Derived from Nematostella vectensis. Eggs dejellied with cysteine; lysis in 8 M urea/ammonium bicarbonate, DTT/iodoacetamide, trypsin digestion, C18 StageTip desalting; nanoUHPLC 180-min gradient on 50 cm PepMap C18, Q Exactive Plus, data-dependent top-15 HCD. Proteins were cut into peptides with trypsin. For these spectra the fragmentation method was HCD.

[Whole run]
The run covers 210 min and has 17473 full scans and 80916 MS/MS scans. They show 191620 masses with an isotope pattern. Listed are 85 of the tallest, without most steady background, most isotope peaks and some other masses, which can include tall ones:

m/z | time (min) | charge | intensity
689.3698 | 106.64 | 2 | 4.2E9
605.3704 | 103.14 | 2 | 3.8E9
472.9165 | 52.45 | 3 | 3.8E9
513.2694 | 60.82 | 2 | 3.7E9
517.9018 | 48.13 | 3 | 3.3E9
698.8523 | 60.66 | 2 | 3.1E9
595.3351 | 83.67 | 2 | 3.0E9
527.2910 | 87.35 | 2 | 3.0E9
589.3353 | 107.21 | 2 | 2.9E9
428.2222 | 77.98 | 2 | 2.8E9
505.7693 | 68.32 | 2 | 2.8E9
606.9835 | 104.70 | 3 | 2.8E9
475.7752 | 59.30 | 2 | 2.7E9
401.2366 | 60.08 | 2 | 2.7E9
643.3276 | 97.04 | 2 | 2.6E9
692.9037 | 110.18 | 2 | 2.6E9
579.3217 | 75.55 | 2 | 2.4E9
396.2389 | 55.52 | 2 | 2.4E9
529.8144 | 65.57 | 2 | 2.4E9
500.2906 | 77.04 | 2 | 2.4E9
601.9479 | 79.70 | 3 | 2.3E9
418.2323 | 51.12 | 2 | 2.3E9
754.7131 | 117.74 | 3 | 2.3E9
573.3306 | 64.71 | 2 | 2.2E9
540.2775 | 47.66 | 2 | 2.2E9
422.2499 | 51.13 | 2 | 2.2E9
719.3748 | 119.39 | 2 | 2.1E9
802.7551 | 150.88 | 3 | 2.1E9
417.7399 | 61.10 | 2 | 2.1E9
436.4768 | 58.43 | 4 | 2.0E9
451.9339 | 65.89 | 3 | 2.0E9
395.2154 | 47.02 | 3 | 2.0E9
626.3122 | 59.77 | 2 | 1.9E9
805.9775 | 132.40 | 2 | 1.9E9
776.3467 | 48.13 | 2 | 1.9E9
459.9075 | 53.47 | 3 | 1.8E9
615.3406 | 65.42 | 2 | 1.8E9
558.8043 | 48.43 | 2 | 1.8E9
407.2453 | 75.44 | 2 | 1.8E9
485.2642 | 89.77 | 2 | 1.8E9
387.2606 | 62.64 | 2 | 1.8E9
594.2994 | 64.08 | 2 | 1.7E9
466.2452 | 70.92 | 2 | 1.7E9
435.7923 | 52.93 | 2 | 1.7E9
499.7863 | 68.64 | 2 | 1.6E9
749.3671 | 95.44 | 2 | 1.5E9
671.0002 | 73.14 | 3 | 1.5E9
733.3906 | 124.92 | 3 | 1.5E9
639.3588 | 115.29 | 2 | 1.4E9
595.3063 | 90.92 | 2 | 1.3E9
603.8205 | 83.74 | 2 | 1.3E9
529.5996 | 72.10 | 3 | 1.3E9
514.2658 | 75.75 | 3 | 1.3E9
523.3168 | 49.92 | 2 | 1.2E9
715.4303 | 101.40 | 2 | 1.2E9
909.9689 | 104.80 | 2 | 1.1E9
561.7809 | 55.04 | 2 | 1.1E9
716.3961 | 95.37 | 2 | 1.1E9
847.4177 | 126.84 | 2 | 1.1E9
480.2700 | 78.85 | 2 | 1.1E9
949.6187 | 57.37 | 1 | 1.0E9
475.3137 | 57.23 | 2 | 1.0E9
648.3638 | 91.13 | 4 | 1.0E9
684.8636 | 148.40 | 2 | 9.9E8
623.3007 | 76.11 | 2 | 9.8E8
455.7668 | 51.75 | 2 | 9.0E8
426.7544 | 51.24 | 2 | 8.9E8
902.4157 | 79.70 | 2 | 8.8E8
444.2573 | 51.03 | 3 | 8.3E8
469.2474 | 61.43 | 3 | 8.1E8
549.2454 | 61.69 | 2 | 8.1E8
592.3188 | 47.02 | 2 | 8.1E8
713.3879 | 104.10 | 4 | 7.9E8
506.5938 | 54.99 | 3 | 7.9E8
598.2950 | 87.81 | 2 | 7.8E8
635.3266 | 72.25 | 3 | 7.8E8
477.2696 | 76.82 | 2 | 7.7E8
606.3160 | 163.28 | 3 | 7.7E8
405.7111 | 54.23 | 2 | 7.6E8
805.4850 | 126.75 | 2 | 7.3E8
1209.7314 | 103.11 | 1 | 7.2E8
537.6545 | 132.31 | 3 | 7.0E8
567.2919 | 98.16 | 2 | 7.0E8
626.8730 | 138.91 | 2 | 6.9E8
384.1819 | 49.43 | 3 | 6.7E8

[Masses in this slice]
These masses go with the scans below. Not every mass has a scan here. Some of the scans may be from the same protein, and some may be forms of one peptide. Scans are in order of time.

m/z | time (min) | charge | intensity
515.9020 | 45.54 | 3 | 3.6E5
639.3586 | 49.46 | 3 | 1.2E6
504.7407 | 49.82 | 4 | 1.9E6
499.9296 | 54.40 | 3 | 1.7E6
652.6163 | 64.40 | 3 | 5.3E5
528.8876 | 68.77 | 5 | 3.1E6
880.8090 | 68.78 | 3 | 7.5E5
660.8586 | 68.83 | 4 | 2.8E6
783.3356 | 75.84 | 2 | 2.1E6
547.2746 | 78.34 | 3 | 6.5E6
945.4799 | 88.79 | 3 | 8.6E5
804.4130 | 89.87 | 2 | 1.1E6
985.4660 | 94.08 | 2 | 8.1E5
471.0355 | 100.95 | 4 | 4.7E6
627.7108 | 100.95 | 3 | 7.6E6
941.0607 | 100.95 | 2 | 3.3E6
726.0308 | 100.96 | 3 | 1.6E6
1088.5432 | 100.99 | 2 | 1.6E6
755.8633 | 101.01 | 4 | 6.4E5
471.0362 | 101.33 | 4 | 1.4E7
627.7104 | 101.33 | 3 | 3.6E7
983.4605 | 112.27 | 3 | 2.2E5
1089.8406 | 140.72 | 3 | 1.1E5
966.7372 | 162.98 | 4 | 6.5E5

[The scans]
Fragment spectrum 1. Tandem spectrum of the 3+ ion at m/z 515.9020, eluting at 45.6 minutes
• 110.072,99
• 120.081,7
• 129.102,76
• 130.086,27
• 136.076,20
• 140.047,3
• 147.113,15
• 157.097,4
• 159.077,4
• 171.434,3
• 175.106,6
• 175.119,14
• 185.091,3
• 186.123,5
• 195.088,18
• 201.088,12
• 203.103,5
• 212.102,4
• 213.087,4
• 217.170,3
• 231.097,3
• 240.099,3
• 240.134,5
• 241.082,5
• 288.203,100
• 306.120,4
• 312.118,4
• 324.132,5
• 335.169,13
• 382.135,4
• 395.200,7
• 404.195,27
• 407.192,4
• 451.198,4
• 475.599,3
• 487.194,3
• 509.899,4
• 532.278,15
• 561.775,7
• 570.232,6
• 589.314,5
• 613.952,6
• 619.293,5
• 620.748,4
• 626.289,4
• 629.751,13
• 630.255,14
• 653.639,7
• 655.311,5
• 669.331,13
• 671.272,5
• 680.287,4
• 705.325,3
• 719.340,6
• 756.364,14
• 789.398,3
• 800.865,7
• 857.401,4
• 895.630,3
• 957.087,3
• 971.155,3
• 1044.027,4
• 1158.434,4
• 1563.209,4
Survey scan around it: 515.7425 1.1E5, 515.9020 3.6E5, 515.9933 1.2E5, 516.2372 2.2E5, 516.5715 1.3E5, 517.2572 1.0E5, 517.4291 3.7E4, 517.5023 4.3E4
Candidate: HGEYTTTSHEDIR
Posterior probability: 0.99
Peaks accounted for: y2 = 288.203, immonium H = 110.072, immonium Y = 136.076, b2 = 195.088, y4 = 532.278, b11^2 M+1 = 630.255, y6 = 756.364, y1 = 175.119, y5 = 669.331, b11^2 = 629.751, y5^2 = 335.169, b5-18 = 570.232, int. TT-28 = 175.106, b3 = 324.132, b6-18 = 671.272, int. TT = 203.103, y7 = 857.401, b3-18 = 306.120, b11-18^2 = 620.748, int. HED = 382.135, p-18^3 = 509.899, b4 = 487.194, int. TT-18 = 185.091

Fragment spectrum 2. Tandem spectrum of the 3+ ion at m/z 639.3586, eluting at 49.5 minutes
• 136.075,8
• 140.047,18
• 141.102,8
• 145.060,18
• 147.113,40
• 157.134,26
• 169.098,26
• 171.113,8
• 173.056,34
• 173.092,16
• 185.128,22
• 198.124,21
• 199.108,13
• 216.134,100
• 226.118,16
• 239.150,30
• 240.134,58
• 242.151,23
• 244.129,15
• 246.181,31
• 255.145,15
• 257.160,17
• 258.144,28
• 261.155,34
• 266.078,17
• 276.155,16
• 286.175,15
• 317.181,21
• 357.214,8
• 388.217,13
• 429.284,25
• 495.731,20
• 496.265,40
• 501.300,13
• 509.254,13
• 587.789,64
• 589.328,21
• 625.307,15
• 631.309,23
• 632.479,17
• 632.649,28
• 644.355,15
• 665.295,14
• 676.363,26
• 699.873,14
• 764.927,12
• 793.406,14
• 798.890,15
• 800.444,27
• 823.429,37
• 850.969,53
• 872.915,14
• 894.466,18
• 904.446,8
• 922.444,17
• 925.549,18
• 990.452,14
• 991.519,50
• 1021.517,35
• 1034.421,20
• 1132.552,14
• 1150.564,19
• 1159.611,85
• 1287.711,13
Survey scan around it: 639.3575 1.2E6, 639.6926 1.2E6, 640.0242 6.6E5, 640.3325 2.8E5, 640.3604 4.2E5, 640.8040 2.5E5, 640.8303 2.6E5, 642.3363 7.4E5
Candidate: SKTAIQKPAPAFSGTAVNK
Posterior probability: 0.99
Peaks accounted for: b2 = 216.134, y12 = 1159.611, int. APA = 240.134, y17^2 = 850.969, y10 = 991.519, y1 = 147.113, y10^2 = 496.265, y8 = 823.429, y2 = 261.155, y5-17^2 = 258.144, y16^2 = 800.444, int. AI-28 = 157.134, y7 = 676.363, int. PA = 169.098, b5-18^2 = 242.151, int. AI = 185.128, b2-18 = 198.124, b3 = 317.181, y6 = 589.328, b9 = 925.549, y9 = 894.466, int. SG = 145.060, int. QK = 257.160, int. TA = 173.092, y2-17 = 244.129, int. TAI = 286.175, y13^2 = 644.355, y14-17^2 = 699.873, b5 = 501.300, y13 = 1287.711, b4 = 388.217, b2-17 = 199.108, y15^2 = 764.927, int. PA-28 = 141.102, int. AV = 171.113

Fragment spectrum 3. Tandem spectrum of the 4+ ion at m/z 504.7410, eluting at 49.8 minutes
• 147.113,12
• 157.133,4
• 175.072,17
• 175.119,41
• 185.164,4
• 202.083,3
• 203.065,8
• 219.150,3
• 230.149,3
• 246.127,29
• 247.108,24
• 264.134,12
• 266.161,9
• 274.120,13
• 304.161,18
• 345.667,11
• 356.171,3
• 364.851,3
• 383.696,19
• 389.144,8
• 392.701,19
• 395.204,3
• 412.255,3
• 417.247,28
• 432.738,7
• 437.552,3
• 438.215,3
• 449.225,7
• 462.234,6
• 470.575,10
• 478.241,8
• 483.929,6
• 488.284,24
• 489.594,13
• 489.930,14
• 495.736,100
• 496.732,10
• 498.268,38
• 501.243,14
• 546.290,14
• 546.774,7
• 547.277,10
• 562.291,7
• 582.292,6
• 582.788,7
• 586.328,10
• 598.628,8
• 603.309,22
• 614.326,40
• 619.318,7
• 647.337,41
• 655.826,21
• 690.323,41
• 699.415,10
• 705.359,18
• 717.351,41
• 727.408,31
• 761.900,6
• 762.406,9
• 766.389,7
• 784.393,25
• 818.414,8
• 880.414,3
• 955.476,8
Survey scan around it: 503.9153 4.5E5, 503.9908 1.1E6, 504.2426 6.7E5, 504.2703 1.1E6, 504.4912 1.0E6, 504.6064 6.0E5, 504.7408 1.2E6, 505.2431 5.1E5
Candidate: DSQC(cam)IVFAHHKPMGTER picked at isotope +3
Posterior probability: 0.85
Could also be: DSQ(deam)C(cam)IVFAHHKPMGTER picked at isotope +2 (confidence 0.10)
Deamidation and a 13C precursor both add about 1 Da.
Peaks accounted for, assuming the first: y6 = 690.323, y1 = 175.119, y11^2 = 655.826, y12^2 = 705.359, y2 = 304.161, a2 = 175.072, y6^2 = 345.667, y12^3 = 470.575, y9^2 M+1 = 547.277, y13^2 M+1 = 762.406, y8^2 = 478.241, y8 = 955.476, y7 = 818.414, b2 = 203.065, y10^2 M+1 = 582.788, y9^2 = 546.774, y4 = 462.234, y10^2 = 582.292, y13^2 = 761.900, y11^3 = 437.552, int. FAH = 356.171, y9^3 = 364.851

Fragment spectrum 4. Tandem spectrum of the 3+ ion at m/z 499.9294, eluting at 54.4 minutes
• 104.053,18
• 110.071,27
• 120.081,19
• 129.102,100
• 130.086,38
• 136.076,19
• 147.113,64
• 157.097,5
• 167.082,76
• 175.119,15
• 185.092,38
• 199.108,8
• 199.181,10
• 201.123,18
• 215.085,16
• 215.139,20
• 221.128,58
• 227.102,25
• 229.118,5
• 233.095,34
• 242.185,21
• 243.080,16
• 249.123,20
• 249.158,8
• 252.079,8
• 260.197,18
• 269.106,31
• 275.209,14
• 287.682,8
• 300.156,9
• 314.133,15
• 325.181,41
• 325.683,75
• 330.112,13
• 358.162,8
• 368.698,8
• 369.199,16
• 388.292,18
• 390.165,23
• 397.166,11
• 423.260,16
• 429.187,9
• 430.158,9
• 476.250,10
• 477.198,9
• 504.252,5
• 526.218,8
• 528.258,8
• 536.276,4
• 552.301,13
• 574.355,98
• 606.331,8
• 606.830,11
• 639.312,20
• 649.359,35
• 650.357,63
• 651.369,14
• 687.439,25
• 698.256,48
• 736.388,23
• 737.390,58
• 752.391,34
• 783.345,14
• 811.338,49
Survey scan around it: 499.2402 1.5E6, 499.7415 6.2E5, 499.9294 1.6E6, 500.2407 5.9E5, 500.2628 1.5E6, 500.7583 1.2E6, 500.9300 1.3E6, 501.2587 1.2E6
Candidate: MHQEGDLIGELKK
Posterior probability: 0.99
Peaks accounted for: y1-18 = 129.102, y5 = 574.355, y1 = 147.113, b7 = 811.338, b6 = 698.256, y1-17 = 130.086, b2 = 269.106, immonium H = 110.071, y6 = 687.439, y3 = 388.292, immonium M = 104.053, y2 = 275.209, a7 = 783.345, y11-17^2 = 606.830, b3 = 397.166, int. IGE = 300.156, int. QEGD = 430.158, y11-18^2 = 606.331, y5^2 = 287.682
Looks chimeric with: EMSPEYIK [z=2] - y2 = 260.197, y3 = 423.260, y4 = 552.301, y5 = 649.359, y6 = 736.388

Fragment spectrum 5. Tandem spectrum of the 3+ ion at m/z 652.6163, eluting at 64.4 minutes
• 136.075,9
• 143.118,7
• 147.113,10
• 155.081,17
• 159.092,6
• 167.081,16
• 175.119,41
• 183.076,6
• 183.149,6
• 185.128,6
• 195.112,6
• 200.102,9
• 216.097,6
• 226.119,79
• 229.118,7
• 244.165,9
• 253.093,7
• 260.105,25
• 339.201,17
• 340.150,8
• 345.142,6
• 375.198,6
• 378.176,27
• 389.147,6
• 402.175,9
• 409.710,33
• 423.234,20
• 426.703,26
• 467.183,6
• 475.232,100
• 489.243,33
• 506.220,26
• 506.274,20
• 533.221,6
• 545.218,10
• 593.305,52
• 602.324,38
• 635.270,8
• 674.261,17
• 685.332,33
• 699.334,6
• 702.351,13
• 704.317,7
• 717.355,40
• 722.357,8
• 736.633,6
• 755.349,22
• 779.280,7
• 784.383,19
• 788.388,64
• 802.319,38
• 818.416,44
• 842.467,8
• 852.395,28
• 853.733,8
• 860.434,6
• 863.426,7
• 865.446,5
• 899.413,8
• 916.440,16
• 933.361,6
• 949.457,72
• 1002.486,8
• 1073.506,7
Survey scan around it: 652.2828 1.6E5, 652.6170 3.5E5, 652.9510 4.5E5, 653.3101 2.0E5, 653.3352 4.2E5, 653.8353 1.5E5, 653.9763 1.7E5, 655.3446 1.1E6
Candidate: YTHMMDSTGNPQSPFSR
Posterior probability: 0.90
Peaks accounted for: y5 = 593.305, y7 = 818.416, y1 = 175.119, y7^2 = 409.710, y4-17 = 489.243, y4 = 506.274, immonium Y = 136.075, b3 = 402.175, b6 = 779.280, y10-17 = 1073.506, b4 = 533.221

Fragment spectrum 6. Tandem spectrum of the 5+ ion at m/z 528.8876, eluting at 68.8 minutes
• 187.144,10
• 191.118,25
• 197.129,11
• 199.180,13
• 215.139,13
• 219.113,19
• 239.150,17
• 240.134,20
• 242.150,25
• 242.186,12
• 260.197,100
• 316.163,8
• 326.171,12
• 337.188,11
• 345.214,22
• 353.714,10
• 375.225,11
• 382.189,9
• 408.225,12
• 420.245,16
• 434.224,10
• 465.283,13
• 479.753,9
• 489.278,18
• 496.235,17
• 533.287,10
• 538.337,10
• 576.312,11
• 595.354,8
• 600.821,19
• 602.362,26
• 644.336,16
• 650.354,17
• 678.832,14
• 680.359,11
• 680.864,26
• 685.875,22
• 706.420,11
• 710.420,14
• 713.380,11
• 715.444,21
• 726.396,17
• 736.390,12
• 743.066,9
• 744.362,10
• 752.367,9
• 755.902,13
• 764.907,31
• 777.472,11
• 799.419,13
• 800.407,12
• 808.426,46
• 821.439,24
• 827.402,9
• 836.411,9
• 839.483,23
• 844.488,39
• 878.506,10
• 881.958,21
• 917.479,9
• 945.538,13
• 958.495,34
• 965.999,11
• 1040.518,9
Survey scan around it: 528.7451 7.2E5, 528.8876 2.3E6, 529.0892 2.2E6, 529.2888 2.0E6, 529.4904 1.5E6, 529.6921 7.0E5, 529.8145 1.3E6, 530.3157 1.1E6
Candidate: TAIQKPAPAFSGTAVNKHGEFIDLK
Posterior probability: 0.98
Peaks accounted for: y2 = 260.197, y15^2 = 808.426, y8 = 958.495, y14^2 = 764.907, int. AF-28 = 191.118, int. IQ = 242.150, y7 = 821.439, y12^2 = 685.875, y16^2 = 881.958, int. APA = 240.134, int. AF = 219.113, y10^2 = 600.821, y11^2 = 650.354, y18^3 = 644.336, b7 = 710.420, y14-18^2 = 755.902, y15-18^2 = 799.419, y2-18 = 242.186, y13^2 = 736.390, b12-18^2 = 576.312, y3 = 375.225, int. PAPA = 337.188, y18^2 = 965.999, b9 = 878.506, y21^3 = 743.066, y8^2 = 479.753, y17^2 = 917.479, int. PAF = 316.163

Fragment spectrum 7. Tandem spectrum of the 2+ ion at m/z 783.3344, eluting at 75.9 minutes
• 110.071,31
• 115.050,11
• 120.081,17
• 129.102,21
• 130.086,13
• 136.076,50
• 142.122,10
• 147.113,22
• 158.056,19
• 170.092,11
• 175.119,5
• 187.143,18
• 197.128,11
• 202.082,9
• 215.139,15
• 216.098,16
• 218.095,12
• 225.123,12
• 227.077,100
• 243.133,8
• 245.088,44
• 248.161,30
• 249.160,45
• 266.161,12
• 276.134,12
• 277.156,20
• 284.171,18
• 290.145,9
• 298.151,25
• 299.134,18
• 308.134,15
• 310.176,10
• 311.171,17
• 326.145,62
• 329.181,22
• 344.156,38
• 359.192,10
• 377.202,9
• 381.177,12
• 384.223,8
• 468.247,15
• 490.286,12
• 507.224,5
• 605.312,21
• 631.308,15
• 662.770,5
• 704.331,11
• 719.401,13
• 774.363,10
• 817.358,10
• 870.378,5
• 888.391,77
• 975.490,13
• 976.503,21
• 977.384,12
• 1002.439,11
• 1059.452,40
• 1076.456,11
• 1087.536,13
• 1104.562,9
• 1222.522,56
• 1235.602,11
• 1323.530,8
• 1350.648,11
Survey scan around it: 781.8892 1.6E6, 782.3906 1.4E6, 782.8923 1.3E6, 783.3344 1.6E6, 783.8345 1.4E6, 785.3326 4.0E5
Candidate: (ac)-SLSC(cam)VC(cam)FNHEDR
Posterior probability: 0.90
Peaks accounted for: immonium H = 110.071, immonium F = 120.081, a2 = 215.139, y7 = 977.384, b2-18 = 225.123, y8 = 1076.456, y6 = 817.358, y2 = 290.145, b2 = 243.133, y10 = 1323.530, y1 = 175.119

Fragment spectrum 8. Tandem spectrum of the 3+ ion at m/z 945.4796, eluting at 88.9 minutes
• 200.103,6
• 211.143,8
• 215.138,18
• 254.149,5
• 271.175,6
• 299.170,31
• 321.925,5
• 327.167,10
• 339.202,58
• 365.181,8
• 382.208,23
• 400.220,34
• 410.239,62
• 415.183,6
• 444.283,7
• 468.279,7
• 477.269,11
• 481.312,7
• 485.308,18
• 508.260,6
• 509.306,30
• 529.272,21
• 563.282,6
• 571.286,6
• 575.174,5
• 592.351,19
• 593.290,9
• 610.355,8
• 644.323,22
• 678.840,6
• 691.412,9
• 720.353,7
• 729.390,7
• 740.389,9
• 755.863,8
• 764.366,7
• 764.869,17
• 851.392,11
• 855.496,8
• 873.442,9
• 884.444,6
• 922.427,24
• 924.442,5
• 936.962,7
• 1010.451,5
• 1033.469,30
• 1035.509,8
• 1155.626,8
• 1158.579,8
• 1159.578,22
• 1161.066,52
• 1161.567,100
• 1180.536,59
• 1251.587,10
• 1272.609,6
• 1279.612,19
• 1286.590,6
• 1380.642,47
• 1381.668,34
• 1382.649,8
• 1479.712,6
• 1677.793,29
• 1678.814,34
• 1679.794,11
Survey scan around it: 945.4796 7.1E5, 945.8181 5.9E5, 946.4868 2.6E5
Candidate: TIQGIPSETTKPESLSEIAMQDTQTK picked at isotope +1
Posterior probability: 0.90
Peaks accounted for: y21^2 M+1 = 1161.567, y21^2 = 1161.066, b4 = 400.220, int. IQG = 299.170, y15 = 1677.793, y8 = 922.427, b4-18 = 382.208, int. PSETTK = 644.323, b6-18 = 592.351, b2 = 215.138, y7 = 851.392, y4 = 477.269, y11 = 1251.587, y9 = 1035.509, b6 = 610.355, y6 = 720.353, int. PSET = 415.183

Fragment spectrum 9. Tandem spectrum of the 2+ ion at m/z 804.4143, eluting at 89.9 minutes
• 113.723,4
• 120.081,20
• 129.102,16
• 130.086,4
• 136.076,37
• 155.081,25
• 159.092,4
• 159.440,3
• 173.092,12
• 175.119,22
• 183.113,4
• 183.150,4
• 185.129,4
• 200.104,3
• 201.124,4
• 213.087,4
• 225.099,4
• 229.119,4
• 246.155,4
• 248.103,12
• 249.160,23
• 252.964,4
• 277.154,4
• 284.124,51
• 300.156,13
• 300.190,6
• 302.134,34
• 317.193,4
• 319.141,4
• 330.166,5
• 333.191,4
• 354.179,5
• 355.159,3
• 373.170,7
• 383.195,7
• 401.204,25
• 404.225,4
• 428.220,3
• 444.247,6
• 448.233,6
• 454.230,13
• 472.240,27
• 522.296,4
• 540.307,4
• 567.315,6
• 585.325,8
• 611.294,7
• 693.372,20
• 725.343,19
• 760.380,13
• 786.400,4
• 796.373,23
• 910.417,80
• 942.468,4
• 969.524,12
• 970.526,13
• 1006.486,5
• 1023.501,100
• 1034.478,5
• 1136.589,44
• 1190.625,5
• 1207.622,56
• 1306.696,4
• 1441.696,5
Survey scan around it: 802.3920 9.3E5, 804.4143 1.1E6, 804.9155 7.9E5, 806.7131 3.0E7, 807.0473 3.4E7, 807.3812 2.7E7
Candidate: ATEVAILNANYMAAR
Posterior probability: 0.99
Peaks accounted for: y9 = 1023.501, y8 = 910.417, y11 = 1207.622, b3-18 = 284.124, y10 = 1136.589, immonium Y = 136.076, b3 = 302.134, b5 = 472.240, b2-18 = 155.081, b4 = 401.204, y7 = 796.373, y1 = 175.119, y6 = 725.343, y14-17^2 = 760.380, b5-18 = 454.230, int. EVA = 300.156, b2 = 173.092, b6 = 585.325, y5 = 611.294, b4-18 = 383.195, b6-18 = 567.315, a5 = 444.247, y4 = 448.233, int. TEV = 330.166, y9-17 = 1006.486, int. EV-28 = 201.124, y2 = 246.155, int. AI = 185.129, y3 = 317.193, y12 = 1306.696, int. EV = 229.119

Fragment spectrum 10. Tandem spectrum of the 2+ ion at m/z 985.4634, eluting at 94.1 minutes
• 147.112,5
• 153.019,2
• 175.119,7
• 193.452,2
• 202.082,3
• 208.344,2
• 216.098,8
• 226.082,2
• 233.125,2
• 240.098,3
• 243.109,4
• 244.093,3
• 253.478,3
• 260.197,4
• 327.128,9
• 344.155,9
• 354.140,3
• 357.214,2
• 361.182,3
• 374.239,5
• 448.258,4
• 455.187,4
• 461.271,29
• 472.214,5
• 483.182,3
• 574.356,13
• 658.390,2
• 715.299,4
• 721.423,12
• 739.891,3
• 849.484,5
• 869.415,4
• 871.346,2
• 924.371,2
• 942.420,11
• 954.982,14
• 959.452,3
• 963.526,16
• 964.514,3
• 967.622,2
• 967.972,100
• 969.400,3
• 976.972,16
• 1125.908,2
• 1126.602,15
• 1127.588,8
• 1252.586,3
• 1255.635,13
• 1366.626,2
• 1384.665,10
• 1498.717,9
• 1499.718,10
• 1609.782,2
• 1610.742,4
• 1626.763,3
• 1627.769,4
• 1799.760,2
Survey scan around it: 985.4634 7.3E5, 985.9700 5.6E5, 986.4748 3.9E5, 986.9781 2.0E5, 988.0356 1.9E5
Candidate: TNQQNEEYNQFLSNLK
Posterior probability: 0.99
Peaks accounted for: y4 = 461.271, y8 = 963.526, y5 = 574.356, y10 = 1255.635, y6 = 721.423, y11 = 1384.665, y12 M+1 = 1499.718, b3-17 = 327.128, y12 = 1498.717, b3 = 344.155, b2 = 216.098, y3 = 374.239, b4 = 472.214, y1 = 147.112, y7 = 849.484, int. NQ = 243.109, b6 = 715.299, y2 = 260.197, y13 M+1 = 1627.769, b4-17 = 455.187, y13 = 1626.763, int. NE = 244.093, int. SN = 202.082, y3-17 = 357.214, int. NE-18 = 226.082

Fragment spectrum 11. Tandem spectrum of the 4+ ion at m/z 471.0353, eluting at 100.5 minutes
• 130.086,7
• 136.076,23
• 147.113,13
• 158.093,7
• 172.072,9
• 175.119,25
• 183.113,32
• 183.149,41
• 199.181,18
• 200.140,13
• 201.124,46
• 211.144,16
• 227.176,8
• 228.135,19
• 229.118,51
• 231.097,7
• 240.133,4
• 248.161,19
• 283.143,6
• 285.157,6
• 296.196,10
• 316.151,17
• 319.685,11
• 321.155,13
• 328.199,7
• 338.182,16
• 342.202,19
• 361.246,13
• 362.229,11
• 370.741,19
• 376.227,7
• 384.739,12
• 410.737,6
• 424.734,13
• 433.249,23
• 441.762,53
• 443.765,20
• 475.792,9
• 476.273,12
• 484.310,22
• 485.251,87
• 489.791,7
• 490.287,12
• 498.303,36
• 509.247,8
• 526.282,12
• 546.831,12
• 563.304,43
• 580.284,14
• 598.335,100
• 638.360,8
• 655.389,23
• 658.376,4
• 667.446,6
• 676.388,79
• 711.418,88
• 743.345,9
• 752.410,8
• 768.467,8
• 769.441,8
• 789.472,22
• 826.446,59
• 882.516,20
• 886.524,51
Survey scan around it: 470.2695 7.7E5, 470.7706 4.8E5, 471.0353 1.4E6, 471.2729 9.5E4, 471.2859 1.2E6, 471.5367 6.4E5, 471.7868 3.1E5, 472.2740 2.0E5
Candidate: KKGGIGNINIPILSDLTK
Posterior probability: 0.99
Peaks accounted for: y6 = 676.388, b9^2 = 441.762, y8 = 886.524, y5 = 563.304, b10^2 = 498.303, b7 = 655.389, b9-17^2 = 433.249, y7 = 789.472, b9 = 882.516, y8^2 = 443.765, y2 = 248.161, int. GGI = 228.135, int. LSD = 316.151, y1 = 147.113, y3 = 361.246, y4 = 476.273, b11^2 = 546.831, b8^2 = 384.739, b7-17^2 = 319.685, b7-17 = 638.360, b8 = 768.467, y1-17 = 130.086, b10-17^2 = 489.791, b8-17^2 = 376.227, b7^2 = 328.199, int. IGN = 285.157, y6-18 = 658.376

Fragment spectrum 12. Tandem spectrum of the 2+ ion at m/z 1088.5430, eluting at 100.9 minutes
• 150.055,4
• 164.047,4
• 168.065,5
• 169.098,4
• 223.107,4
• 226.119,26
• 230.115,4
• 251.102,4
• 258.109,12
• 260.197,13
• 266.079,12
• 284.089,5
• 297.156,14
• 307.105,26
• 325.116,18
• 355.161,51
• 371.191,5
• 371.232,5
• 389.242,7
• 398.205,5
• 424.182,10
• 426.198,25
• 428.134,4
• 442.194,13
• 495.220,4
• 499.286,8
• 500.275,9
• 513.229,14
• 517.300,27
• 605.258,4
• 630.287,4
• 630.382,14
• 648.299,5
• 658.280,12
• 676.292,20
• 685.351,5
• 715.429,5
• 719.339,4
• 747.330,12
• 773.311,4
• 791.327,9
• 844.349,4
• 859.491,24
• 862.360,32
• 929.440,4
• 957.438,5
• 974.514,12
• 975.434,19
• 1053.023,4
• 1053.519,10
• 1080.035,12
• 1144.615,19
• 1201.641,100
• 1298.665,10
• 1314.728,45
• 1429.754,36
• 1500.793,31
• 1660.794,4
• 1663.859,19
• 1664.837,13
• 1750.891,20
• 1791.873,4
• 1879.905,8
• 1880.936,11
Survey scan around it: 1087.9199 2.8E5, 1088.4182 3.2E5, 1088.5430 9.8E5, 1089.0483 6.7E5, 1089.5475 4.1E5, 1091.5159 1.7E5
Candidate: APQESYADIGGLDTQIQEIK
Posterior probability: 0.99
Peaks accounted for: y11 = 1201.641, int. PQE = 355.161, y12 = 1314.728, y13 = 1429.754, b8 = 862.360, y14 = 1500.793, y4 = 517.300, int. PQ = 226.119, b4 = 426.198, y7 = 859.491, b6 = 676.292, y16 = 1750.891, y10 = 1144.615, y15 = 1663.859, b9 = 975.434, y5 = 630.382, b5 = 513.229, b3 = 297.156, int. PQES = 442.194, y2 = 260.197, b7 = 747.330, y8 = 974.514, int. QE = 258.109, b6-18 = 658.280, p-17^2 = 1080.035, y19^2 M+1 = 1053.519, y4-17 = 500.275, y4-18 = 499.286, y17 = 1879.905, y3 = 389.242, int. IQE = 371.191, a6 = 648.299, b9-18 = 957.438, a4 = 398.205, y3-18 = 371.232, int. TQ = 230.115, y19^2 = 1053.023, b2 = 169.098, b5-18 = 495.220, int. SY = 251.102, a7 = 719.339, b8-18 = 844.349, int. PQESY = 605.258, int. SY-28 = 223.107

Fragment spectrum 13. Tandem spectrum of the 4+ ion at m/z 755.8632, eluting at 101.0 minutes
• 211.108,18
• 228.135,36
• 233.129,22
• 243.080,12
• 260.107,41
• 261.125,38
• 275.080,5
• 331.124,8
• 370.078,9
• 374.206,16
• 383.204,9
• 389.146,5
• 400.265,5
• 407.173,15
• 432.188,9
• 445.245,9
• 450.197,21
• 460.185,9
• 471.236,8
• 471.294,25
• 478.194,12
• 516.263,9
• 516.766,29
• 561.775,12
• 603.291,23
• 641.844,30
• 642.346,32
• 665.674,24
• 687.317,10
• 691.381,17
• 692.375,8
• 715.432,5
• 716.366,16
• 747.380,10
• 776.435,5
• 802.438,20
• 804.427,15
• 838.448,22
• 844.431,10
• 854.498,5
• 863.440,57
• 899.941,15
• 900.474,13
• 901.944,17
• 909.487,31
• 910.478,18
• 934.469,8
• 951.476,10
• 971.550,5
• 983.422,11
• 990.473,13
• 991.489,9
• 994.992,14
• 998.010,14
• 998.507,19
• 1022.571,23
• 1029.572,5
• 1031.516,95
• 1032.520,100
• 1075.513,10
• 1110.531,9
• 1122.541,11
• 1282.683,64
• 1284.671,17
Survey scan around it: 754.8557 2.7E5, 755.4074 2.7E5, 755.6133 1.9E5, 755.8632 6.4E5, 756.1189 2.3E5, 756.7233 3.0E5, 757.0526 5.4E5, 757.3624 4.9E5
Candidate: AINC(cam)EVIAC(cam)SVDSEYSHLAWTNVPRK picked at isotope +1
Posterior probability: 0.50
Could also be: AIN(deam)C(cam)EVIAC(cam)SVDSEYSHLAWTNVPRK (confidence 0.40)
Deamidation and a 13C precursor both add about 1 Da.
Peaks accounted for, assuming the first: y15^2 = 901.944, y17^2 = 994.992, y14^2 = 844.431, y16^2 = 951.476, b6 = 687.317, y19^2 = 1110.531, y3 = 400.265, y8 = 971.550

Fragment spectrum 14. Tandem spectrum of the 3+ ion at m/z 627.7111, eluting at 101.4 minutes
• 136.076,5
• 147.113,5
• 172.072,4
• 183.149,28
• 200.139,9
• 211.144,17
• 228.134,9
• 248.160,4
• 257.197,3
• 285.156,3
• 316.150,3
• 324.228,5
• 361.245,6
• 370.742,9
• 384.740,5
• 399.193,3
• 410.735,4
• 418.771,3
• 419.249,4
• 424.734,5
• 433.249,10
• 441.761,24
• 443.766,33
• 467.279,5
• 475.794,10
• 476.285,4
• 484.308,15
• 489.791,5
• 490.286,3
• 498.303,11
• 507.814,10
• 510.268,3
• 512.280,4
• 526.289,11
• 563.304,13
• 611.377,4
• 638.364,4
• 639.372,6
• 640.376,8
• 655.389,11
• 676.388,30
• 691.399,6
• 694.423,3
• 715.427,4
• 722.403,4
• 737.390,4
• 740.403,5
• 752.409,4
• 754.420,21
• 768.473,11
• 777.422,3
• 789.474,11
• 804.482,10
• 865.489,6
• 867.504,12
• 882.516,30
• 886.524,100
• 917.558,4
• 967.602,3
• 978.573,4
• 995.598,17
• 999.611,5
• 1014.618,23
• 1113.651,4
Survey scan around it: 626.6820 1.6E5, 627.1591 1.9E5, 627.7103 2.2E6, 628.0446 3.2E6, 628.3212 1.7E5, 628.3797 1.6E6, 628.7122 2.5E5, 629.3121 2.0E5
The same neutral mass as scan 11, in a different charge state. The peaks in common include scan 11's y1, y2, y3, y5, y6, y7, y8 and y8^2.
Candidate: KKGGIGNINIPILSDLTK
Posterior probability: 0.99
Peaks accounted for: y8 = 886.524, y8^2 = 443.766, y6 = 676.388, b9 = 882.516, int. IP-28 = 183.149, b9^2 = 441.761, b10 = 995.598, int. IP = 211.144, y5 = 563.304, b8 = 768.473, int. PILSD = 526.289, b10^2 = 498.303, b7 = 655.389, y7 = 789.474, b9-17^2 = 433.249, int. NI = 228.134, int. NI-28 = 200.139, int. PILSDL = 639.372, y3 = 361.245, b9-17 = 865.489, y9 = 999.611, int. IPI = 324.228, b10-17^2 = 489.791, b8^2 = 384.740, y1 = 147.113, y2 = 248.160, b10-17 = 978.573, int. GN = 172.072, b7-17 = 638.364, y10 = 1113.651, a10 = 967.602, b14-18^2 = 694.423, int. LSD = 316.150, b2 = 257.197, int. IGN = 285.156

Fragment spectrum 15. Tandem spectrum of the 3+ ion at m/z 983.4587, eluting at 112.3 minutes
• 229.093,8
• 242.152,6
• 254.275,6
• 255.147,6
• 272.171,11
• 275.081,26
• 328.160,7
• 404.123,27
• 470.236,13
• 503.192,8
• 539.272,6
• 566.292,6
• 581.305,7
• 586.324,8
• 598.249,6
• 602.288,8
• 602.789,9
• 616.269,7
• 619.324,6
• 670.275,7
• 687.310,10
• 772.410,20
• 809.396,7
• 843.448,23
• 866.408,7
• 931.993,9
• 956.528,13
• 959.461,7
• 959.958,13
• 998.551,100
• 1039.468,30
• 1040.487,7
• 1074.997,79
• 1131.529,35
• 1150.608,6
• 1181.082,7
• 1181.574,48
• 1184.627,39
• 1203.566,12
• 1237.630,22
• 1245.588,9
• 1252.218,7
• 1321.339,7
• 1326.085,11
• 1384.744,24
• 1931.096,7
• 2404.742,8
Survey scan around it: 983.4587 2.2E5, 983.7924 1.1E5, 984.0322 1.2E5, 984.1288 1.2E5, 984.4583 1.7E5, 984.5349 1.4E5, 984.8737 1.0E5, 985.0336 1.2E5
Candidate: AINC(cam)EVIAC(cam)SVDSEYSH(cam)LAWTNVPR
Posterior probability: 0.90
Peaks accounted for: y18^2 = 1074.997, y19^2 = 1131.529, y17^2 = 1039.468, int. NC(cam)E = 404.123, int. NC(cam) = 275.081, y7 = 843.448, y10 = 1237.630, y6 = 772.410, y16^2 M+1 = 959.958, y8 = 956.528, y2 = 272.171, b6 = 687.310, y21^2 = 1245.588, int. NC(cam)EV = 503.192, y5 = 586.324, y16^2 = 959.461, b6-17 = 670.275, y20^2 = 1181.082, y14^2 = 866.408, y9 = 1150.608, y10^2 = 619.324, y2-17 = 255.147

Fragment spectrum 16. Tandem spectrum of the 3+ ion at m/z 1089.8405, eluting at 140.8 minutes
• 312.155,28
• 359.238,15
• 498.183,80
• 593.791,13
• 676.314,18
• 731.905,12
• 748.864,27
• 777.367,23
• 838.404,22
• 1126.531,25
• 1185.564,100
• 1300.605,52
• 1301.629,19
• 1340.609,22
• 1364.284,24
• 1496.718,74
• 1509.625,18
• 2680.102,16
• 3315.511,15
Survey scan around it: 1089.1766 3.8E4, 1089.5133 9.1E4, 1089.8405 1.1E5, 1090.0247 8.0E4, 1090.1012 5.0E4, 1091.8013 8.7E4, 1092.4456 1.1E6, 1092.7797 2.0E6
Candidate: SSSAFGGSVEDIAGEDFLPVDPGC(cam)YYSVALR picked at isotope +2
Posterior probability: 0.60
Could also be: something else (confidence 0.40)
Peaks accounted for: y10 = 1185.564, y13 = 1496.718, y11 = 1300.605, int. PVD = 312.155, y13^2 = 748.864, b16 = 1509.625, y3 = 359.238

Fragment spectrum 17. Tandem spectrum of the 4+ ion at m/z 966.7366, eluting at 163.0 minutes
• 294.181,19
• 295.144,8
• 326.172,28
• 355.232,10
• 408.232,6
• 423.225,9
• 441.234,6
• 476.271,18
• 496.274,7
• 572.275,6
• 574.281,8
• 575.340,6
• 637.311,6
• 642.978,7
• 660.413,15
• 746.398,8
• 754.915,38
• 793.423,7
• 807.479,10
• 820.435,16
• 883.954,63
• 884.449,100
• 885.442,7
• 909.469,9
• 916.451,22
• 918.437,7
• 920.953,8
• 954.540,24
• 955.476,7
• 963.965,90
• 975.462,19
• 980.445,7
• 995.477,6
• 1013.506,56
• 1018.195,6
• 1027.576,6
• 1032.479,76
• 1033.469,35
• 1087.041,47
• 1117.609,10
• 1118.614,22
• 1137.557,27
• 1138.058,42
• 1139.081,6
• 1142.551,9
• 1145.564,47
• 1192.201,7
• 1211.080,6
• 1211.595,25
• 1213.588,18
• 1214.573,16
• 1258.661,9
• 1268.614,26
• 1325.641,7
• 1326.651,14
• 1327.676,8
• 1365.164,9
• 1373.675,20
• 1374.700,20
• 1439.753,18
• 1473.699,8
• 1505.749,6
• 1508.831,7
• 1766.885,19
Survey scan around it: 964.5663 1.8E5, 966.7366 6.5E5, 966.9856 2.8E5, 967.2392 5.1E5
Candidate: GKYVVLFFYPLDFTFVC(cam)PTEIIAFSDRVDEFK picked at isotope +1
Posterior probability: 0.99
Peaks accounted for: y15^2 M+1 = 884.449, y16^2 = 963.965, y15^2 = 883.954, y17^2 = 1013.506, y18^2 = 1087.041, y19^2 M+1 = 1138.058, int. PLD = 326.172, y19^2 = 1137.557, y21^2 = 1268.614, b8 = 954.540, b9 M+1 = 1118.614, y23^2 = 1373.675, y2 = 294.181, y15 = 1766.885, y12 = 1439.753, y10 = 1213.588, b6 = 660.413, y11 = 1326.651, b9 = 1117.609, b7 = 807.479, y9 = 1142.551, y3 = 423.225, y23-17^2 = 1365.164, int. FF = 295.144, y6 = 793.423, y16^3 = 642.978, int. PTEI = 441.234, b19-18^2 = 1139.081, y20^2 = 1211.080, y5 = 637.311, int. LFF = 408.232, y8 = 995.477

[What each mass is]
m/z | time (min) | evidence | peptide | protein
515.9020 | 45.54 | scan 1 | HGEYTTTSHEDIR | C2H2-type domain-containing protein (A7RS72)
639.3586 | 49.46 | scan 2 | SKTAIQKPAPAFSGTAVNK | thioredoxin-dependent peroxiredoxin (A7RK73)
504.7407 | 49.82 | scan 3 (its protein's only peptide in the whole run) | DSQC(cam)IVFAHHKPMGTER picked at isotope +3 | Intraflagellar transport protein 22 homolog (A7S8S6) (rests on one peptide)
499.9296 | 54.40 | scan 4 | MHQEGDLIGELKK | Glutaredoxin-related protein 5, mitochondrial (A7STF1)
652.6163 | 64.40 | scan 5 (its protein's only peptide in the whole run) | YTHMMDSTGNPQSPFSR | Palmitoyltransferase (A7RZK6) (rests on one peptide)
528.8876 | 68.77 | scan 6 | TAIQKPAPAFSGTAVNKHGEFIDLK | thioredoxin-dependent peroxiredoxin (A7RK73)
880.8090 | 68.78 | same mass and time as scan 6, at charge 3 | TAIQKPAPAFSGTAVNKHGEFIDLK | thioredoxin-dependent peroxiredoxin (A7RK73)
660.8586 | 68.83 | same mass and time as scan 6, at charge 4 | TAIQKPAPAFSGTAVNKHGEFIDLK | thioredoxin-dependent peroxiredoxin (A7RK73)
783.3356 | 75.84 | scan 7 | (ac)-SLSC(cam)VC(cam)FNHEDR | C2H2-type domain-containing protein (A7RS72)
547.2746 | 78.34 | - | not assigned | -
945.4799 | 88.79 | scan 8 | TIQGIPSETTKPESLSEIAMQDTQTK picked at isotope +1 | C2H2-type domain-containing protein (A7RS72)
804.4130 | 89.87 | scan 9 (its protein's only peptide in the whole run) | ATEVAILNANYMAAR | Glycine dehydrogenase C-terminal domain-containing protein (A7RWQ5) (rests on one peptide)
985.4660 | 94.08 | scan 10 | TNQQNEEYNQFLSNLK | C2H2-type domain-containing protein (A7RS72)
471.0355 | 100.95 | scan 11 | KKGGIGNINIPILSDLTK | thioredoxin-dependent peroxiredoxin (A7RK73)
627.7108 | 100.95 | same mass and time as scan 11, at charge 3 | KKGGIGNINIPILSDLTK | thioredoxin-dependent peroxiredoxin (A7RK73)
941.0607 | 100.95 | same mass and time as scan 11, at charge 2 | KKGGIGNINIPILSDLTK | thioredoxin-dependent peroxiredoxin (A7RK73)
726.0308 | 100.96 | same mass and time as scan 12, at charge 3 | APQESYADIGGLDTQIQEIK | 26S proteasome regulatory subunit 4 (A7T284)
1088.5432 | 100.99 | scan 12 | APQESYADIGGLDTQIQEIK | 26S proteasome regulatory subunit 4 (A7T284)
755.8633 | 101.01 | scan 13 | AINC(cam)EVIAC(cam)SVDSEYSHLAWTNVPRK picked at isotope +1 (uncertain) | thioredoxin-dependent peroxiredoxin (A7RK73)
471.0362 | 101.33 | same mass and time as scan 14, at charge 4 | KKGGIGNINIPILSDLTK | thioredoxin-dependent peroxiredoxin (A7RK73)
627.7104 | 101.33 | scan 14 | KKGGIGNINIPILSDLTK | thioredoxin-dependent peroxiredoxin (A7RK73)
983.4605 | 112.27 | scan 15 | AINC(cam)EVIAC(cam)SVDSEYSH(cam)LAWTNVPR | thioredoxin-dependent peroxiredoxin (A7RK73)
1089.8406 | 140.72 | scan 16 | SSSAFGGSVEDIAGEDFLPVDPGC(cam)YYSVALR picked at isotope +2 (uncertain) | C2H2-type domain-containing protein (A7RS72), if the peptide is right
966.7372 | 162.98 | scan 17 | GKYVVLFFYPLDFTFVC(cam)PTEIIAFSDRVDEFK picked at isotope +1 | thioredoxin-dependent peroxiredoxin (A7RK73)

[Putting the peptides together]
- Scans 1, 7, 8 and 10: 4 peptides of C2H2-type domain-containing protein (NEMVEDRAFT_v1g201344, A7RS72). These scans cover residues 2-13, 1104-1129, 1365-1377 and 1433-1448 of its 1498 residues. Scan 16 may belong here too.
- Scans 2, 6, 11, 13, 14, 15 and 17: 6 peptides of thioredoxin-dependent peroxiredoxin (NEMVEDRAFT_v1g198315, A7RK73). These scans cover residues 2-28 and 34-108 of its 196 residues.